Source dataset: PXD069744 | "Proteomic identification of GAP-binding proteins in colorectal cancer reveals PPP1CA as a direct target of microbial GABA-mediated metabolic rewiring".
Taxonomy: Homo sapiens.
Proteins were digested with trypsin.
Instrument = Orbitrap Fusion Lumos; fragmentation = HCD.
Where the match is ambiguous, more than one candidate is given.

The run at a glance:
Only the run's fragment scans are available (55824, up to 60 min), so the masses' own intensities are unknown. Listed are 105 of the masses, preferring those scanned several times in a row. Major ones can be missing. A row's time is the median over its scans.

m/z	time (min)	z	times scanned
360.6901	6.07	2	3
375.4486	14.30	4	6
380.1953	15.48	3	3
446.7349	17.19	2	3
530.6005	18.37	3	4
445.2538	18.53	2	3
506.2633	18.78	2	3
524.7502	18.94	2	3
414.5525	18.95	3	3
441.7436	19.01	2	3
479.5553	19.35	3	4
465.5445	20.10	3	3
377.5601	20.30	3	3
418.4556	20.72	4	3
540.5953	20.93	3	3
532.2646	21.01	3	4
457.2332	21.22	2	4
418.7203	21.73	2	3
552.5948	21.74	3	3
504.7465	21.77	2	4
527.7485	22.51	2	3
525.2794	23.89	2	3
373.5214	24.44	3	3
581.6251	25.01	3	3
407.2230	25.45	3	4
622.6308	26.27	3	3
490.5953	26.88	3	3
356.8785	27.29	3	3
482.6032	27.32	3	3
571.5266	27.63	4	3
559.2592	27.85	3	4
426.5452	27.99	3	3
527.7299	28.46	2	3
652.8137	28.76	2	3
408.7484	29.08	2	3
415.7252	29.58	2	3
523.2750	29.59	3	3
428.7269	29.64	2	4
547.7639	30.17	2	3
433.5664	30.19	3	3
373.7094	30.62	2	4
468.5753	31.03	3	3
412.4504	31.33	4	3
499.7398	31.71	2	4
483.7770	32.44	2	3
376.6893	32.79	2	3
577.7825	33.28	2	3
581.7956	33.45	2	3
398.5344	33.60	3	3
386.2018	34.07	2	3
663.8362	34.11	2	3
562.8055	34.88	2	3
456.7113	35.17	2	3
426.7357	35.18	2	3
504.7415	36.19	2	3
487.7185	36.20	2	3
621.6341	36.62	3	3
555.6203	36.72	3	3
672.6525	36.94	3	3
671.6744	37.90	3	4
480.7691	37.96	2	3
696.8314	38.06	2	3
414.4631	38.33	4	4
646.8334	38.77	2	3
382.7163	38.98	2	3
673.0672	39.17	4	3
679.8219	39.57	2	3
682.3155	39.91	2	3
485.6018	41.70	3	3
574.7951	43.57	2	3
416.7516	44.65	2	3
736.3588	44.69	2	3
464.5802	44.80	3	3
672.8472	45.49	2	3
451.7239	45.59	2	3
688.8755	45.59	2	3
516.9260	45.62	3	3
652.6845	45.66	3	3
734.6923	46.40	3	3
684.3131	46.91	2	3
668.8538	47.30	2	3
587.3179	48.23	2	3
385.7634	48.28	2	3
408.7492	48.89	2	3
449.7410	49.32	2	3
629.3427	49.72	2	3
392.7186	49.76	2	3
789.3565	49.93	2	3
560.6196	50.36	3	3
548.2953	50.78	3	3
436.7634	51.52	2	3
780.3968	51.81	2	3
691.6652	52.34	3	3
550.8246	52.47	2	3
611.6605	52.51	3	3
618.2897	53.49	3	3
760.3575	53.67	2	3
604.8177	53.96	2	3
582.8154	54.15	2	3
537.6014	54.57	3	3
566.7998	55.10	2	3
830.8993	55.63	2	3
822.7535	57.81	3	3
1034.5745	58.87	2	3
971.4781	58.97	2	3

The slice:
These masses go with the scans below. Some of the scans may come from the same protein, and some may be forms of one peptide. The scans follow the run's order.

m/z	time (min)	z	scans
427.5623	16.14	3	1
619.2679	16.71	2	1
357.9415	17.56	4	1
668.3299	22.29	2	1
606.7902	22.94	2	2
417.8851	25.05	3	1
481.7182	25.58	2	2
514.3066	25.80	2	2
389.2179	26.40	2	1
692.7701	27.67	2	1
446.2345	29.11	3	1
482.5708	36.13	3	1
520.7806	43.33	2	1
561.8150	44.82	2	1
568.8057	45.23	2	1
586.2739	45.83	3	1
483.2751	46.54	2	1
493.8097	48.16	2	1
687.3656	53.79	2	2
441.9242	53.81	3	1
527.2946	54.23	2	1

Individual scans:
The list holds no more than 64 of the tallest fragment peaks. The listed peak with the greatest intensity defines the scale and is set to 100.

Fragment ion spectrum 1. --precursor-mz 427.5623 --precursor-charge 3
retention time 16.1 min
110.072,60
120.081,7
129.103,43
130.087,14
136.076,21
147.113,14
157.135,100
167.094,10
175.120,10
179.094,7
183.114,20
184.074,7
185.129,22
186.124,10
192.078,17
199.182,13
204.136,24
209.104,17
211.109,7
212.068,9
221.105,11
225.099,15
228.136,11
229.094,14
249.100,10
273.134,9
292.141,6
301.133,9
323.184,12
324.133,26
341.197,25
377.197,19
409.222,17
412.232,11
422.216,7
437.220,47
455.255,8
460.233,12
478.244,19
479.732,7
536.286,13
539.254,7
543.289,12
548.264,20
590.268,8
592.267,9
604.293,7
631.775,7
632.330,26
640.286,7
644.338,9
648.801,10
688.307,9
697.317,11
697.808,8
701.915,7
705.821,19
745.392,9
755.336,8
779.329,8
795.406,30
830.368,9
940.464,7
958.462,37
Peak labels: 110.07 = imm. H; 437.22 = b4+; 129.10 = y1-H2O+; 324.13 = b3+; 341.20 = y2+; 409.22 = a4+; 209.10 = b2+; 130.09 = y1-NH3+; 147.11 = y1+; 536.29 = b5+; 323.18 = y2-H2O+; 543.29 = y4+; 644.34 = y5+; 745.39 = y6+; 940.46 = b9+
Assignment: HADIVTTTTH(cam)K
Confidence: 0.75
Protein: Serine hydroxymethyltransferase, mitochondrial (SHMT2, P34897), if the peptide is right

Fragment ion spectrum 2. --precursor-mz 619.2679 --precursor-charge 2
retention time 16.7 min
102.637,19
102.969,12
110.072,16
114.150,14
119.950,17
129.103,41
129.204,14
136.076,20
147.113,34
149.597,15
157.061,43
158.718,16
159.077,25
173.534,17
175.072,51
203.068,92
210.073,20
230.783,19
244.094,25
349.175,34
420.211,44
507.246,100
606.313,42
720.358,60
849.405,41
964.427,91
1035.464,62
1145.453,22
Peak labels: 507.25 = y5+; 203.07 = b2+; 964.43 = y9+; 1035.46 = y10+; 720.36 = y7+; 175.07 = a2+; 420.21 = y4+; 606.31 = y6+; 129.10 = y1-H2O+; 849.41 = y8+; 147.11 = y1+; 349.18 = y3+; 244.09 = internal EN; 159.08 = internal SA
Assignment: SDADENVSASDK
Confidence: 0.99
Protein: DNA repair protein RAD50 (RAD50, Q92878)

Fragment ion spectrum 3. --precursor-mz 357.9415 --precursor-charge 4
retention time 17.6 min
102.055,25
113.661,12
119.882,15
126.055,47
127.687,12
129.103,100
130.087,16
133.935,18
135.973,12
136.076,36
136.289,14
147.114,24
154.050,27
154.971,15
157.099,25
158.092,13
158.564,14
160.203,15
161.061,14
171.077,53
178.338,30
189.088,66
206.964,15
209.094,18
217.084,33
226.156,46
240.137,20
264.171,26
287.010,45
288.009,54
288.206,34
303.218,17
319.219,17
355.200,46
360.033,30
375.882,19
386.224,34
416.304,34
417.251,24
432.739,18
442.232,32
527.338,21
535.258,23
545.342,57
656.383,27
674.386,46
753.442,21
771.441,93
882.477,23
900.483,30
Peak labels: 129.10 = y1-H2O+; 771.44 = y6+; 189.09 = a2+; 545.34 = y4+; 674.39 = y5+; 355.20 = internal PKE; 386.22 = y6++; 416.30 = y3+; 217.08 = b2+; 442.23 = y7-NH3++; 900.48 = y7+; 656.38 = y5-H2O+; 102.06 = imm. E; 147.11 = y1+; 882.48 = y7-H2O+; 375.88 = y9+++; 303.22 = y2+; 130.09 = y1-NH3+
Assignment: SESPKEPEQ(deam)LRK
Confidence: 0.99
Protein: Heterogeneous nuclear ribonucleoprotein A1 (HNRNPA1, P09651) (or a close relative)

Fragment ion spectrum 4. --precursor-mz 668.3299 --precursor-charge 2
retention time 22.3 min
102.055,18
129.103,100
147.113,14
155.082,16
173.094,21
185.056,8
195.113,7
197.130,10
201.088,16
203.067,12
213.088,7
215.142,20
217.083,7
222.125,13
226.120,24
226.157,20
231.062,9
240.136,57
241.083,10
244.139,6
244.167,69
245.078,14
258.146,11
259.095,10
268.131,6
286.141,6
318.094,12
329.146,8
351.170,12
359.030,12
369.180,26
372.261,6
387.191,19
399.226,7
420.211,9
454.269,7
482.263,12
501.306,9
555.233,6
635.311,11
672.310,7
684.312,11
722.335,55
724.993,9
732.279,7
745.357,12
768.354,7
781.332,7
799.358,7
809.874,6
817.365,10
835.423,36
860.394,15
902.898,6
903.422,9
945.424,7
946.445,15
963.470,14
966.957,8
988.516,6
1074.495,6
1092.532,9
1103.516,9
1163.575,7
Peak labels: 129.10 = y1-H2O+; 722.34 = y7+; 835.42 = y8+; 226.12 = b3-H2O+; 173.09 = b2+; 102.06 = imm. E; 155.08 = b2-H2O+; 946.45 = y9-NH3+; 963.47 = y9+; 147.11 = y1+; 684.31 = b7-NH3+; 635.31 = y6+; 1092.53 = y10+; 420.21 = y4+; 329.15 = internal AEQ; 1163.58 = y11+; 1074.50 = b11+
Assignment: ATAEQISSQTGN(deam)K
Confidence: 0.85
Could also be: ATAEQISSQ(deam)TGNK (0.05)
The peaks do not settle the modification site.
Protein: 2,4-dienoyl-CoA reductase [(3E)-enoyl-CoA-producing], mitochondrial (DECR1, Q16698)

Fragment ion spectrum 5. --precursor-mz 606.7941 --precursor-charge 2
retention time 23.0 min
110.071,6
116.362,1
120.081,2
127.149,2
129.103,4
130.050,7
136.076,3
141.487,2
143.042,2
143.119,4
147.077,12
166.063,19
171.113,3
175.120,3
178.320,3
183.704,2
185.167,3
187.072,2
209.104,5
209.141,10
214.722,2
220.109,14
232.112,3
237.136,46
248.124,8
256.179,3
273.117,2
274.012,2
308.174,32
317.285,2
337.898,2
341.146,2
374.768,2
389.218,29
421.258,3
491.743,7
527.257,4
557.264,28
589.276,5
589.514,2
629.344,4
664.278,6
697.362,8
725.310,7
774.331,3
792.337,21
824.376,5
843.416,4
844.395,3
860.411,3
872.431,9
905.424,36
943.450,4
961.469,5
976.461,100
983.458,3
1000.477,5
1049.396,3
Peak labels: 976.46 = y8+; 237.14 = b2+; 905.42 = y7+; 308.17 = b3+; 389.22 = y3+; 557.26 = y9++; 792.34 = y6+; 209.14 = a2+; 110.07 = imm. H; 664.28 = y5+; 209.10 = internal HA; 824.38 = b7+; 421.26 = b4+; 774.33 = y6-H2O+; 256.18 = internal VR
Assignment: VHAIQC(cam)DVRD
Confidence: 0.90
Protein: 2,4-dienoyl-CoA reductase [(3E)-enoyl-CoA-producing], mitochondrial (DECR1, Q16698)

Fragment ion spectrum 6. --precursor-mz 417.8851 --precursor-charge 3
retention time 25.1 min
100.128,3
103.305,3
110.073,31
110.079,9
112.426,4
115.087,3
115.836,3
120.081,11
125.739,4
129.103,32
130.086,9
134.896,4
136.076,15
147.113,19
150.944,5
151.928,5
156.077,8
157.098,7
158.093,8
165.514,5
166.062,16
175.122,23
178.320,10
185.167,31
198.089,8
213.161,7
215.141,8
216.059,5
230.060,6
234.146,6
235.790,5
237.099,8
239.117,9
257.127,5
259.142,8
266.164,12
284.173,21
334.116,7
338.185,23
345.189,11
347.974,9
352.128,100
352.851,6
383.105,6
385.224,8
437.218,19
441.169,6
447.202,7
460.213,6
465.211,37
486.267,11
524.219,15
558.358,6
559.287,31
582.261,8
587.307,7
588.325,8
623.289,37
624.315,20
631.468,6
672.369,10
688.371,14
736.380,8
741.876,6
Peak labels: 352.13 = b3+; 465.21 = b4+; 129.10 = y1-H2O+; 110.07 = imm. H; 284.17 = y2+; 437.22 = a4+; 147.11 = y1+; 166.06 = b1+; 688.37 = y6+; 266.16 = y2-H2O+; 486.27 = y4+; 130.09 = y1-NH3+; 385.22 = y3+; 237.10 = b2+; 334.12 = b3-H2O+; 447.20 = b4-H2O+
Assignment: (fo)-HADIVTTTTHK
Confidence: 0.85
Protein: Serine hydroxymethyltransferase, mitochondrial (SHMT2, P34897)

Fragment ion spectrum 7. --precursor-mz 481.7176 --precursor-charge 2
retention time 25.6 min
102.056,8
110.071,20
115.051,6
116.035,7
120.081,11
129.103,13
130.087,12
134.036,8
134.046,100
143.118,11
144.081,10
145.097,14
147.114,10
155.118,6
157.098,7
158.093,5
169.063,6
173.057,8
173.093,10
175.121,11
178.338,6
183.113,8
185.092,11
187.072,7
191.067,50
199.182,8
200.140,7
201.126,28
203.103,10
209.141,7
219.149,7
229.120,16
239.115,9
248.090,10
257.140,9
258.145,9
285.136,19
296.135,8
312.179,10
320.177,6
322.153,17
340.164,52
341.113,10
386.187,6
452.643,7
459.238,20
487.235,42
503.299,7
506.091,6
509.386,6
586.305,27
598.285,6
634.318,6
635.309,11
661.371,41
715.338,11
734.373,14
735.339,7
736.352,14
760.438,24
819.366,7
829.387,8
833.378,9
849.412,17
Peak labels: 134.05 = y1+; 340.16 = b3+; 191.07 = y2+; 487.24 = b4+; 201.13 = internal VE-CO; 586.31 = b5+; 459.24 = a4+; 110.07 = imm. H; 285.14 = internal HF; 322.15 = b3-H2O+; 229.12 = internal VE; 120.08 = imm. F; 715.34 = b6+; 185.09 = b2-H2O+; 248.09 = y3+; 203.10 = b2+; 239.12 = internal TH; 257.14 = internal HF-CO; 173.06 = y2-H2O+; 102.06 = imm. E; 829.39 = b8+; 187.07 = internal EG; 116.04 = y1-H2O+; 386.19 = internal THF; 115.05 = internal GG; 169.06 = internal EG-H2O
Assignment: TTHFVEGGD
Confidence: 0.99
Protein: Large ribosomal subunit protein uL30 (RPL7, P18124)

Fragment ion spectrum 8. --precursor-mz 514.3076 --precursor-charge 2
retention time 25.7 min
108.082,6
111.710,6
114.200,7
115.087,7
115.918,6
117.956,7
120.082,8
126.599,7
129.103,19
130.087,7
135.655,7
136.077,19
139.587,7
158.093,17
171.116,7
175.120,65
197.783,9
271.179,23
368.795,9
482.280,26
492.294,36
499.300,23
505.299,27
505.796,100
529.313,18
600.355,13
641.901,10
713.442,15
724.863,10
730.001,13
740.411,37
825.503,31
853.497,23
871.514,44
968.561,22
Peak labels: 505.80 = p-NH3++; 175.12 = y1+; 871.51 = y9+; 740.41 = b8+; 825.50 = a9+; 505.30 = p-H2O++; 482.28 = y5-NH3+; 271.18 = y2-NH3+; 853.50 = b9+; 499.30 = y5+; 529.31 = b5+; 158.09 = y1-NH3+; 713.44 = y7+; 600.36 = y6+; 171.12 = internal GL
Assignment: RSAITPGGLR
Confidence: 0.99
Protein: Serine hydroxymethyltransferase, mitochondrial (SHMT2, P34897)

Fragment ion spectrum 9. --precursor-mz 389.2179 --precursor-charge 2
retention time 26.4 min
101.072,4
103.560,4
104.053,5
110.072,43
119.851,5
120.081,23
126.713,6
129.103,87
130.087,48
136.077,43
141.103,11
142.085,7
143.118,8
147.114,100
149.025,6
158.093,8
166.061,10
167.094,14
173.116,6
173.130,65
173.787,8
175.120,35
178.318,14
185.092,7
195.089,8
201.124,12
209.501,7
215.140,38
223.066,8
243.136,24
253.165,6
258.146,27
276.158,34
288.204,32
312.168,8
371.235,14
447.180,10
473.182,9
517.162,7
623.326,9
Peak labels: nothing assigned
Assignment: not identified

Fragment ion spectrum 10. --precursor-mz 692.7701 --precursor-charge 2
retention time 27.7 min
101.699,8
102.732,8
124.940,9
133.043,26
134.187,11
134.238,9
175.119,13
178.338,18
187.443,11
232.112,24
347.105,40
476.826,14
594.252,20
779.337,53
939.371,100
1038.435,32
Peak labels: 939.37 = y7+; 779.34 = y6+; 347.11 = b3+; 1038.44 = y8+; 133.04 = imm. C(cam); 594.25 = y4+; 175.12 = y1+
Assignment: GEC(cam)VC(cam)GQC(cam)VC(cam)R
Confidence: 0.99
Protein: Integrin beta-1 (ITGB1, P05556)

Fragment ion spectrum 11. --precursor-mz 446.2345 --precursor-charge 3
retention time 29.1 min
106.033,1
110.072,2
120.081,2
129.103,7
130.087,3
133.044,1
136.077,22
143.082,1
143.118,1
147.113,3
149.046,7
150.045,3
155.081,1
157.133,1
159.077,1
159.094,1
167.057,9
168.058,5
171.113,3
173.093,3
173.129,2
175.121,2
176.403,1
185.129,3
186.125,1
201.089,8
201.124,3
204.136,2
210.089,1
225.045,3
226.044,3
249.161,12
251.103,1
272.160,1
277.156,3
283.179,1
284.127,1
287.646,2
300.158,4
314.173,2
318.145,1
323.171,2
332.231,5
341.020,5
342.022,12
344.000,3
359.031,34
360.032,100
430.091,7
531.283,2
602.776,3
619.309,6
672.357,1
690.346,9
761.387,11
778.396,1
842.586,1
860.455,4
Peak labels: nothing assigned
Assignment: unassigned

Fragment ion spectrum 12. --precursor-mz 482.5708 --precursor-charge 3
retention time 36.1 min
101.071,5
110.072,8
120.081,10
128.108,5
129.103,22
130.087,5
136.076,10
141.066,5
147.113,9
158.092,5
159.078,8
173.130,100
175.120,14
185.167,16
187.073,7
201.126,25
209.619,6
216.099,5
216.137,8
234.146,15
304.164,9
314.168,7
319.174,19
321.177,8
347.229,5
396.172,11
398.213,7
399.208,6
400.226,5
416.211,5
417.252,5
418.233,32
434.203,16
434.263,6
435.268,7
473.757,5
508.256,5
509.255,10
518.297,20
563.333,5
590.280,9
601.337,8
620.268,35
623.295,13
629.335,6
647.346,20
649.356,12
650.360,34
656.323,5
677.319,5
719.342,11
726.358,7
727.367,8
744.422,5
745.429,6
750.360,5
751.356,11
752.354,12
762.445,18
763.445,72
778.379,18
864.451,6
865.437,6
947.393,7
Peak labels: nothing assigned
Assignment: no confident match

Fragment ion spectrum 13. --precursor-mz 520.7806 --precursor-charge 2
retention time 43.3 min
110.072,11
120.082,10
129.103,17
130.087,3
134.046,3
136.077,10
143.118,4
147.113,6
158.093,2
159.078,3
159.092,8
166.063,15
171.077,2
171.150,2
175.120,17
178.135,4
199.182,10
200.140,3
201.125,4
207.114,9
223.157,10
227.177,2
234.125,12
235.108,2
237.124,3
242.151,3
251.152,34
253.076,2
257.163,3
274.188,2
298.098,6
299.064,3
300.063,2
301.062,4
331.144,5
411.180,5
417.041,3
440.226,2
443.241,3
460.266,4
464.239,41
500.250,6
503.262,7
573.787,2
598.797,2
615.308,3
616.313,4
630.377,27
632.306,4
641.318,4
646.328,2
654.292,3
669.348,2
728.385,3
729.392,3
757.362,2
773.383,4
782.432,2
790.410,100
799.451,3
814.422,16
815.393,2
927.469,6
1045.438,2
Peak labels: 790.41 = y6+; 464.24 = y7++; 251.15 = b2+; 630.38 = y5+; 175.12 = y1+; 110.07 = imm. H; 223.16 = a2+; 159.09 = imm. W; 927.47 = y7+; 298.10 = internal HC(cam); 331.14 = internal C(cam)GL; 411.18 = b3+; 773.38 = y6-NH3+; 460.27 = y3+; 257.16 = y2-NH3+; 443.24 = y3-NH3+; 158.09 = y1-NH3+; 274.19 = y2+
Assignment: LHC(cam)GLWVR
Confidence: 0.99
Protein: Large ribosomal subunit protein bL35m (MRPL35, Q9NZE8)

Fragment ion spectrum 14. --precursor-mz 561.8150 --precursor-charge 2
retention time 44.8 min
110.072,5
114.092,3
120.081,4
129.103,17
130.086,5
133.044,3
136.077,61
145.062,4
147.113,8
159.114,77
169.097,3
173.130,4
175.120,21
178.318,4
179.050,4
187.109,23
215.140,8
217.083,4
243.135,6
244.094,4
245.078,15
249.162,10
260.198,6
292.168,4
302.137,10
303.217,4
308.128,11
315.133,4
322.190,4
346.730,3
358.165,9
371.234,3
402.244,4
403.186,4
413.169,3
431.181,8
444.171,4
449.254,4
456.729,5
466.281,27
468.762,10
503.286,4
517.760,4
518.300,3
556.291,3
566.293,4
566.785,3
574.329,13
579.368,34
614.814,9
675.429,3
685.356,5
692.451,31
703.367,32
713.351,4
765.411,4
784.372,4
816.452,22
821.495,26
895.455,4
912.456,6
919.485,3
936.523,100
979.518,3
Peak labels: 936.52 = y7+; 159.11 = a2+; 136.08 = imm. Y; 579.37 = y4+; 692.45 = y5+; 466.28 = y3+; 821.50 = y6+; 187.11 = b2+; 175.12 = y1+; 245.08 = internal N(deam)E; 468.76 = y7++; 302.14 = b3+; 358.17 = internal N(deam)EL; 215.14 = internal EL-CO; 431.18 = b4+; 243.14 = internal EL; 449.25 = y3-NH3+; 303.22 = y2+; 292.17 = internal YK; 217.08 = internal N(deam)E-CO; 403.19 = a4+; 402.24 = y6-H2O++; 518.30 = y8++; 346.73 = y5++; 169.10 = b2-H2O+; 675.43 = y5-NH3+; 413.17 = b4-H2O+
Assignment: SVN(deam)ELIYKR
Confidence: 0.99
Protein: Large ribosomal subunit protein uL30 (RPL7, P18124)

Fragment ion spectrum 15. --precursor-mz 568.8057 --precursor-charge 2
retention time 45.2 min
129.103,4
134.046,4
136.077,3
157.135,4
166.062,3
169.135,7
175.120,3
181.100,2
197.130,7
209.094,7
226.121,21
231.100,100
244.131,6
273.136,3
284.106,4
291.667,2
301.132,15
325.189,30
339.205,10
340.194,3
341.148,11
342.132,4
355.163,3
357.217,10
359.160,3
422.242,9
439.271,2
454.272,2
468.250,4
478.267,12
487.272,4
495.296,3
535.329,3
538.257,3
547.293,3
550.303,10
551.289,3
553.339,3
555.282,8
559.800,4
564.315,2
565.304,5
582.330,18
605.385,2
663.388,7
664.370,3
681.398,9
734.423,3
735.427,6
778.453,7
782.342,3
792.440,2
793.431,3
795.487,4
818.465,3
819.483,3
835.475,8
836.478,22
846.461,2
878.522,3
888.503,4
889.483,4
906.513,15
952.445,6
Peak labels: 231.10 = y2+; 325.19 = internal QPV; 226.12 = b2-H2O+; 582.33 = b5+; 906.51 = b8+; 341.15 = y3-H2O+; 357.22 = b3+; 550.30 = internal PQPVQ; 339.21 = b3-H2O+; 422.24 = internal PQPV; 555.28 = y5+; 778.45 = b7+; 169.14 = internal PV-CO; 197.13 = internal PV; 244.13 = b2+; 565.30 = b5-NH3+; 342.13 = y3-NH3+; 889.48 = b8-NH3+; 559.80 = p-H2O++; 134.05 = y1+; 888.50 = b8-H2O+; 340.19 = b6++; 538.26 = y5-NH3+; 878.52 = a8+; 359.16 = y3+; 291.67 = b5++; 564.32 = b5-H2O+; 454.27 = b4+
Assignment: DKLPQPVQPD
Confidence: 0.99
Protein: Integrin beta-1 (ITGB1, P05556)

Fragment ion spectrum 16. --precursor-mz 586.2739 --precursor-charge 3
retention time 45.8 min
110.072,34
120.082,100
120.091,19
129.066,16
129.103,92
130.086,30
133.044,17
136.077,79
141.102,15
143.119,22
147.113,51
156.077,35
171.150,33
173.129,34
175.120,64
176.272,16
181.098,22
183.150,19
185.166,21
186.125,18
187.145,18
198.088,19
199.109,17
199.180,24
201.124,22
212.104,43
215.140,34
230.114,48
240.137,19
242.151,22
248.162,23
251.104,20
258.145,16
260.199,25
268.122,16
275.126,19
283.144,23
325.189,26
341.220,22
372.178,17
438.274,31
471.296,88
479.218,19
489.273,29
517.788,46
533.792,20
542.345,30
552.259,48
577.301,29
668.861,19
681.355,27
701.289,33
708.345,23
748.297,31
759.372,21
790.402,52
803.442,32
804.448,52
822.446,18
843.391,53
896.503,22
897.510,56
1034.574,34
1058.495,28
Peak labels: nothing assigned
Assignment: unknown

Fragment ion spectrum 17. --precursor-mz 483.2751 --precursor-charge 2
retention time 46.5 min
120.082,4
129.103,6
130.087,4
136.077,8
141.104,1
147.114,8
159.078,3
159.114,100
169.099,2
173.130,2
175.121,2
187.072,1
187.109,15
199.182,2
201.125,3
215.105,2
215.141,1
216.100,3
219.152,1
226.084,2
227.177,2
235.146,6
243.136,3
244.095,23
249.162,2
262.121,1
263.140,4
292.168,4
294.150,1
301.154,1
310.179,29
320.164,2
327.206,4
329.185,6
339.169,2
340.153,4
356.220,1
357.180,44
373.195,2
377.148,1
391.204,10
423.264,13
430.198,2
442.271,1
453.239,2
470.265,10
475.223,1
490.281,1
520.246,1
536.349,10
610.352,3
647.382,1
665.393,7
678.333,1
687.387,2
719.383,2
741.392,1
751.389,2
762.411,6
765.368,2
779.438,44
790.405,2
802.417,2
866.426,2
Peak labels: 159.11 = a2+; 779.44 = y6+; 357.18 = internal NEL; 310.18 = y2+; 244.10 = internal NE; 187.11 = b2+; 423.26 = y3+; 470.27 = internal NELI; 536.35 = y4+; 147.11 = y1+; 136.08 = imm. Y; 665.39 = y5+; 762.41 = y6-NH3+; 129.10 = y1-H2O+; 130.09 = y1-NH3+; 292.17 = y2-H2O+; 216.10 = internal NE-CO; 243.14 = internal EL; 339.17 = internal NEL-H2O; 226.08 = internal NE-H2O; 227.18 = internal LI; 199.18 = internal LI-CO; 169.10 = b2-H2O+; 430.20 = b4+; 301.15 = b3+; 647.38 = y5-H2O+; 356.22 = internal ELI; 215.14 = internal EL-CO
Assignment: SVNELIYK
Confidence: 0.99
Protein: Large ribosomal subunit protein uL30 (RPL7, P18124)

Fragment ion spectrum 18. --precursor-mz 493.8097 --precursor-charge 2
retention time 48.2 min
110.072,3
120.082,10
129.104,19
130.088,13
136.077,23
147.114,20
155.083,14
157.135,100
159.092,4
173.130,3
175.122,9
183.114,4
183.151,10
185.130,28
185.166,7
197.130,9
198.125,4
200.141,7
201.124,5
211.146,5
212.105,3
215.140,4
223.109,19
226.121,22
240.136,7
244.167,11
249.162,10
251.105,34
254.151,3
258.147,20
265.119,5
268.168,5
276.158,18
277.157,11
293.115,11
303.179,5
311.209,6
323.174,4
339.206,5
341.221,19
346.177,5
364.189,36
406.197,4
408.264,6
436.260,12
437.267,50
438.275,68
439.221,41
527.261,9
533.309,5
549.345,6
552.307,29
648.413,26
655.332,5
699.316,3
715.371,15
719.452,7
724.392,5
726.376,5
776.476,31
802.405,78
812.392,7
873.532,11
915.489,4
Peak labels: 438.28 = y4+; 437.27 = y9++; 776.48 = y8+; 648.41 = y6+; 226.12 = internal PGA; 147.11 = y1+; 341.22 = y3+; 129.10 = y1-H2O+; 130.09 = y1-NH3+; 436.26 = b5+; 873.53 = y9+; 244.17 = y2+; 183.15 = a2+; 719.45 = y7+; 549.35 = b6+; 311.21 = a4+; 408.26 = a5+; 268.17 = b3+; 211.15 = b2+; 533.31 = internal PGAPLP; 339.21 = b4+; 323.17 = internal PGAP
Assignment: LPGAPLPPPK
Confidence: 0.99
Protein: Eukaryotic translation initiation factor 3 subunit G (EIF3G, O75821)

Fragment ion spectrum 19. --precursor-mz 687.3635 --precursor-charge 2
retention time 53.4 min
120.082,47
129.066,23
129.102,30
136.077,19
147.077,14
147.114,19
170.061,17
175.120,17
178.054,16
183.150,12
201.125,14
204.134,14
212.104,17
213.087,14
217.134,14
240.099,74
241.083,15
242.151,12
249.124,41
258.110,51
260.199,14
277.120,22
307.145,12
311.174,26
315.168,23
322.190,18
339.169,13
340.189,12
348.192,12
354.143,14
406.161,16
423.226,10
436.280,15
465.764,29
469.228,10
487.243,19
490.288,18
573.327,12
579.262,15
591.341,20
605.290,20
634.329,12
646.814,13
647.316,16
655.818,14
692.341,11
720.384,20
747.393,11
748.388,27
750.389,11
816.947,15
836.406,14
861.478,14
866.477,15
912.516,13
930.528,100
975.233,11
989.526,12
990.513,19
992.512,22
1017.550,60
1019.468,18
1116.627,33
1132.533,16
Peak labels: 930.53 = y8+; 240.10 = b2-H2O+; 1017.55 = y9+; 258.11 = b2+; 1116.63 = y10+; 129.10 = y1-H2O+; 465.76 = y8++; 315.17 = internal QVS; 720.38 = y6+; 591.34 = y5+; 147.11 = y1+; 490.29 = y4+; 241.08 = b2-NH3+; 339.17 = b3-H2O+; 912.52 = y8-H2O+; 573.33 = y5-H2O+; 340.19 = internal PLE
Assignment: EQVSPLETTLEK
Confidence: 0.90
Protein: DNA repair protein RAD50 (RAD50, Q92878)

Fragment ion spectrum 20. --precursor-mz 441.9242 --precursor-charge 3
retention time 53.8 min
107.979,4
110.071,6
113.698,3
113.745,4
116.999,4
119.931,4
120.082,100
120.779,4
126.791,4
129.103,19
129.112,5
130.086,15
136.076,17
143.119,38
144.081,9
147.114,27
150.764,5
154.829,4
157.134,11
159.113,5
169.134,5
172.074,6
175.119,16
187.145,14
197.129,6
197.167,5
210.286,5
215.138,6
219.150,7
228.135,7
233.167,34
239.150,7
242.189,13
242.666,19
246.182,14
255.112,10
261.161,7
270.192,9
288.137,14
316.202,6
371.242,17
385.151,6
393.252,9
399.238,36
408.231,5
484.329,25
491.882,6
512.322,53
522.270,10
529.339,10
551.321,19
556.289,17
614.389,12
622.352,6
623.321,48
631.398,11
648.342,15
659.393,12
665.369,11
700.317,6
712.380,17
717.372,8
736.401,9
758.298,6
Peak labels: 120.08 = imm. F; 512.32 = b4+; 399.24 = b3+; 147.11 = y1+; 484.33 = a4+; 551.32 = y5+; 129.10 = y1-H2O+; 371.24 = a3+; 648.34 = y6-NH3+; 130.09 = y1-NH3+; 246.18 = y2+; 659.39 = b5+; 665.37 = y6+; 631.40 = a5+; 393.25 = y3+; 270.19 = b2+; 197.13 = y3++
Assignment: LRQ(deam)IFNGTFVK
Confidence: 0.99
Protein: Large ribosomal subunit protein uL30 (RPL7, P18124)

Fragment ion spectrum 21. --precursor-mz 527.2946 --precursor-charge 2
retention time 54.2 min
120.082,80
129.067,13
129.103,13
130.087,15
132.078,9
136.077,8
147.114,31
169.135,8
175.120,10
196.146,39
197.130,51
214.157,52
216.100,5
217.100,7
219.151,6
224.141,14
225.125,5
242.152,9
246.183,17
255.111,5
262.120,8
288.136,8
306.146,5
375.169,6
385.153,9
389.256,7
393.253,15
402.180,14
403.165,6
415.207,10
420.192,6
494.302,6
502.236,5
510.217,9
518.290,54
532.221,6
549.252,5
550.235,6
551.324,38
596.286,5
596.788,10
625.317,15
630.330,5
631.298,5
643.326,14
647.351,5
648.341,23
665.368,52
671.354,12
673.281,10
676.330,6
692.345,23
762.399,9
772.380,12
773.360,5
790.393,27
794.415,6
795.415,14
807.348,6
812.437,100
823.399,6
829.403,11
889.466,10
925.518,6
Relative to scan 20, the neutral mass is about 270.18 Da lighter. Shared peaks include scan 20's y1+, y2+, y3+, y5+ and y6+. Moved by the same mass: scan 20's b4+ to 242.15 (b2+ here).
Peak labels: 812.44 = y7+; 120.08 = imm. F; 518.29 = p-H2O++; 214.16 = a2+; 665.37 = y6+; 551.32 = y5+; 147.11 = y1+; 790.39 = b7-H2O+; 648.34 = y6-NH3+; 246.18 = y2+; 130.09 = y1-NH3+; 393.25 = y3+; 224.14 = b2-H2O+; 795.42 = y7-NH3+; 643.33 = b6-H2O+; 129.10 = y1-H2O+; 889.47 = b8-H2O+; 242.15 = b2+; 262.12 = internal FN; 288.14 = internal GTF-H2O; 494.30 = y4+; 925.52 = y8+; 420.19 = internal FNGT; 647.35 = y6-H2O+; 306.15 = internal GTF; 225.13 = b2-NH3+
Assignment: QIFNGTFVK
Confidence: 0.99
Protein: Large ribosomal subunit protein uL30 (RPL7, P18124)

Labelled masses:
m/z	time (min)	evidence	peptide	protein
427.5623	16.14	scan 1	HADIVTTTTH(cam)K (uncertain)	SHMT2, if the peptide is right
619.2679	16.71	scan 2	SDADENVSASDK	RAD50
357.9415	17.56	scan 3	SESPKEPEQ(deam)LRK	HNRNPA1 (or a close relative)
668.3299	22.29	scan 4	ATAEQISSQTGN(deam)K (site uncertain)	DECR1
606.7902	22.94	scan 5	VHAIQC(cam)DVRD	DECR1
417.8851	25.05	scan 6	(fo)-HADIVTTTTHK	SHMT2
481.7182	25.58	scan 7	TTHFVEGGD	RPL7
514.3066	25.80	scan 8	RSAITPGGLR	SHMT2
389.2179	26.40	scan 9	unknown	-
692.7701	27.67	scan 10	GEC(cam)VC(cam)GQC(cam)VC(cam)R	ITGB1
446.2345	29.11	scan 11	unknown	-
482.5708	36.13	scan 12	unknown	-
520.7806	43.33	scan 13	LHC(cam)GLWVR	MRPL35
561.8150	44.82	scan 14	SVN(deam)ELIYKR	RPL7
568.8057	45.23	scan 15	DKLPQPVQPD	ITGB1
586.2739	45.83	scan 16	unknown	-
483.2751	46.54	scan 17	SVNELIYK	RPL7
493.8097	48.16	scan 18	LPGAPLPPPK	EIF3G
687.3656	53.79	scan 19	EQVSPLETTLEK	RAD50
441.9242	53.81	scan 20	LRQ(deam)IFNGTFVK	RPL7
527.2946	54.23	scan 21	QIFNGTFVK	RPL7

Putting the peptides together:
- Scans 2 and 19: 2 peptides of DNA repair protein RAD50 (RAD50, Q92878). These scans cover residues 910-921 and 1167-1178 of its 1312 residues.
- Scans 4 and 5: 2 peptides of 2,4-dienoyl-CoA reductase [(3E)-enoyl-CoA-producing], mitochondrial (DECR1, Q16698). These scans cover residues 98-120 of its 335 residues.
- Scans 6 and 8: 2 peptides of Serine hydroxymethyltransferase, mitochondrial (SHMT2, P34897). These scans cover residues 270-280 and 416-425 of its 504 residues. Scan 1 may belong here too.
- Scans 7, 14, 17, 20 and 21: 5 peptides of Large ribosomal subunit protein uL30 (RPL7, P18124). These scans cover residues 114-124, 149-157 and 224-232 of its 248 residues.
- Scans 10 and 15: 2 peptides of Integrin beta-1 (ITGB1, P05556). These scans cover residues 529-539 and 677-686 of its 798 residues.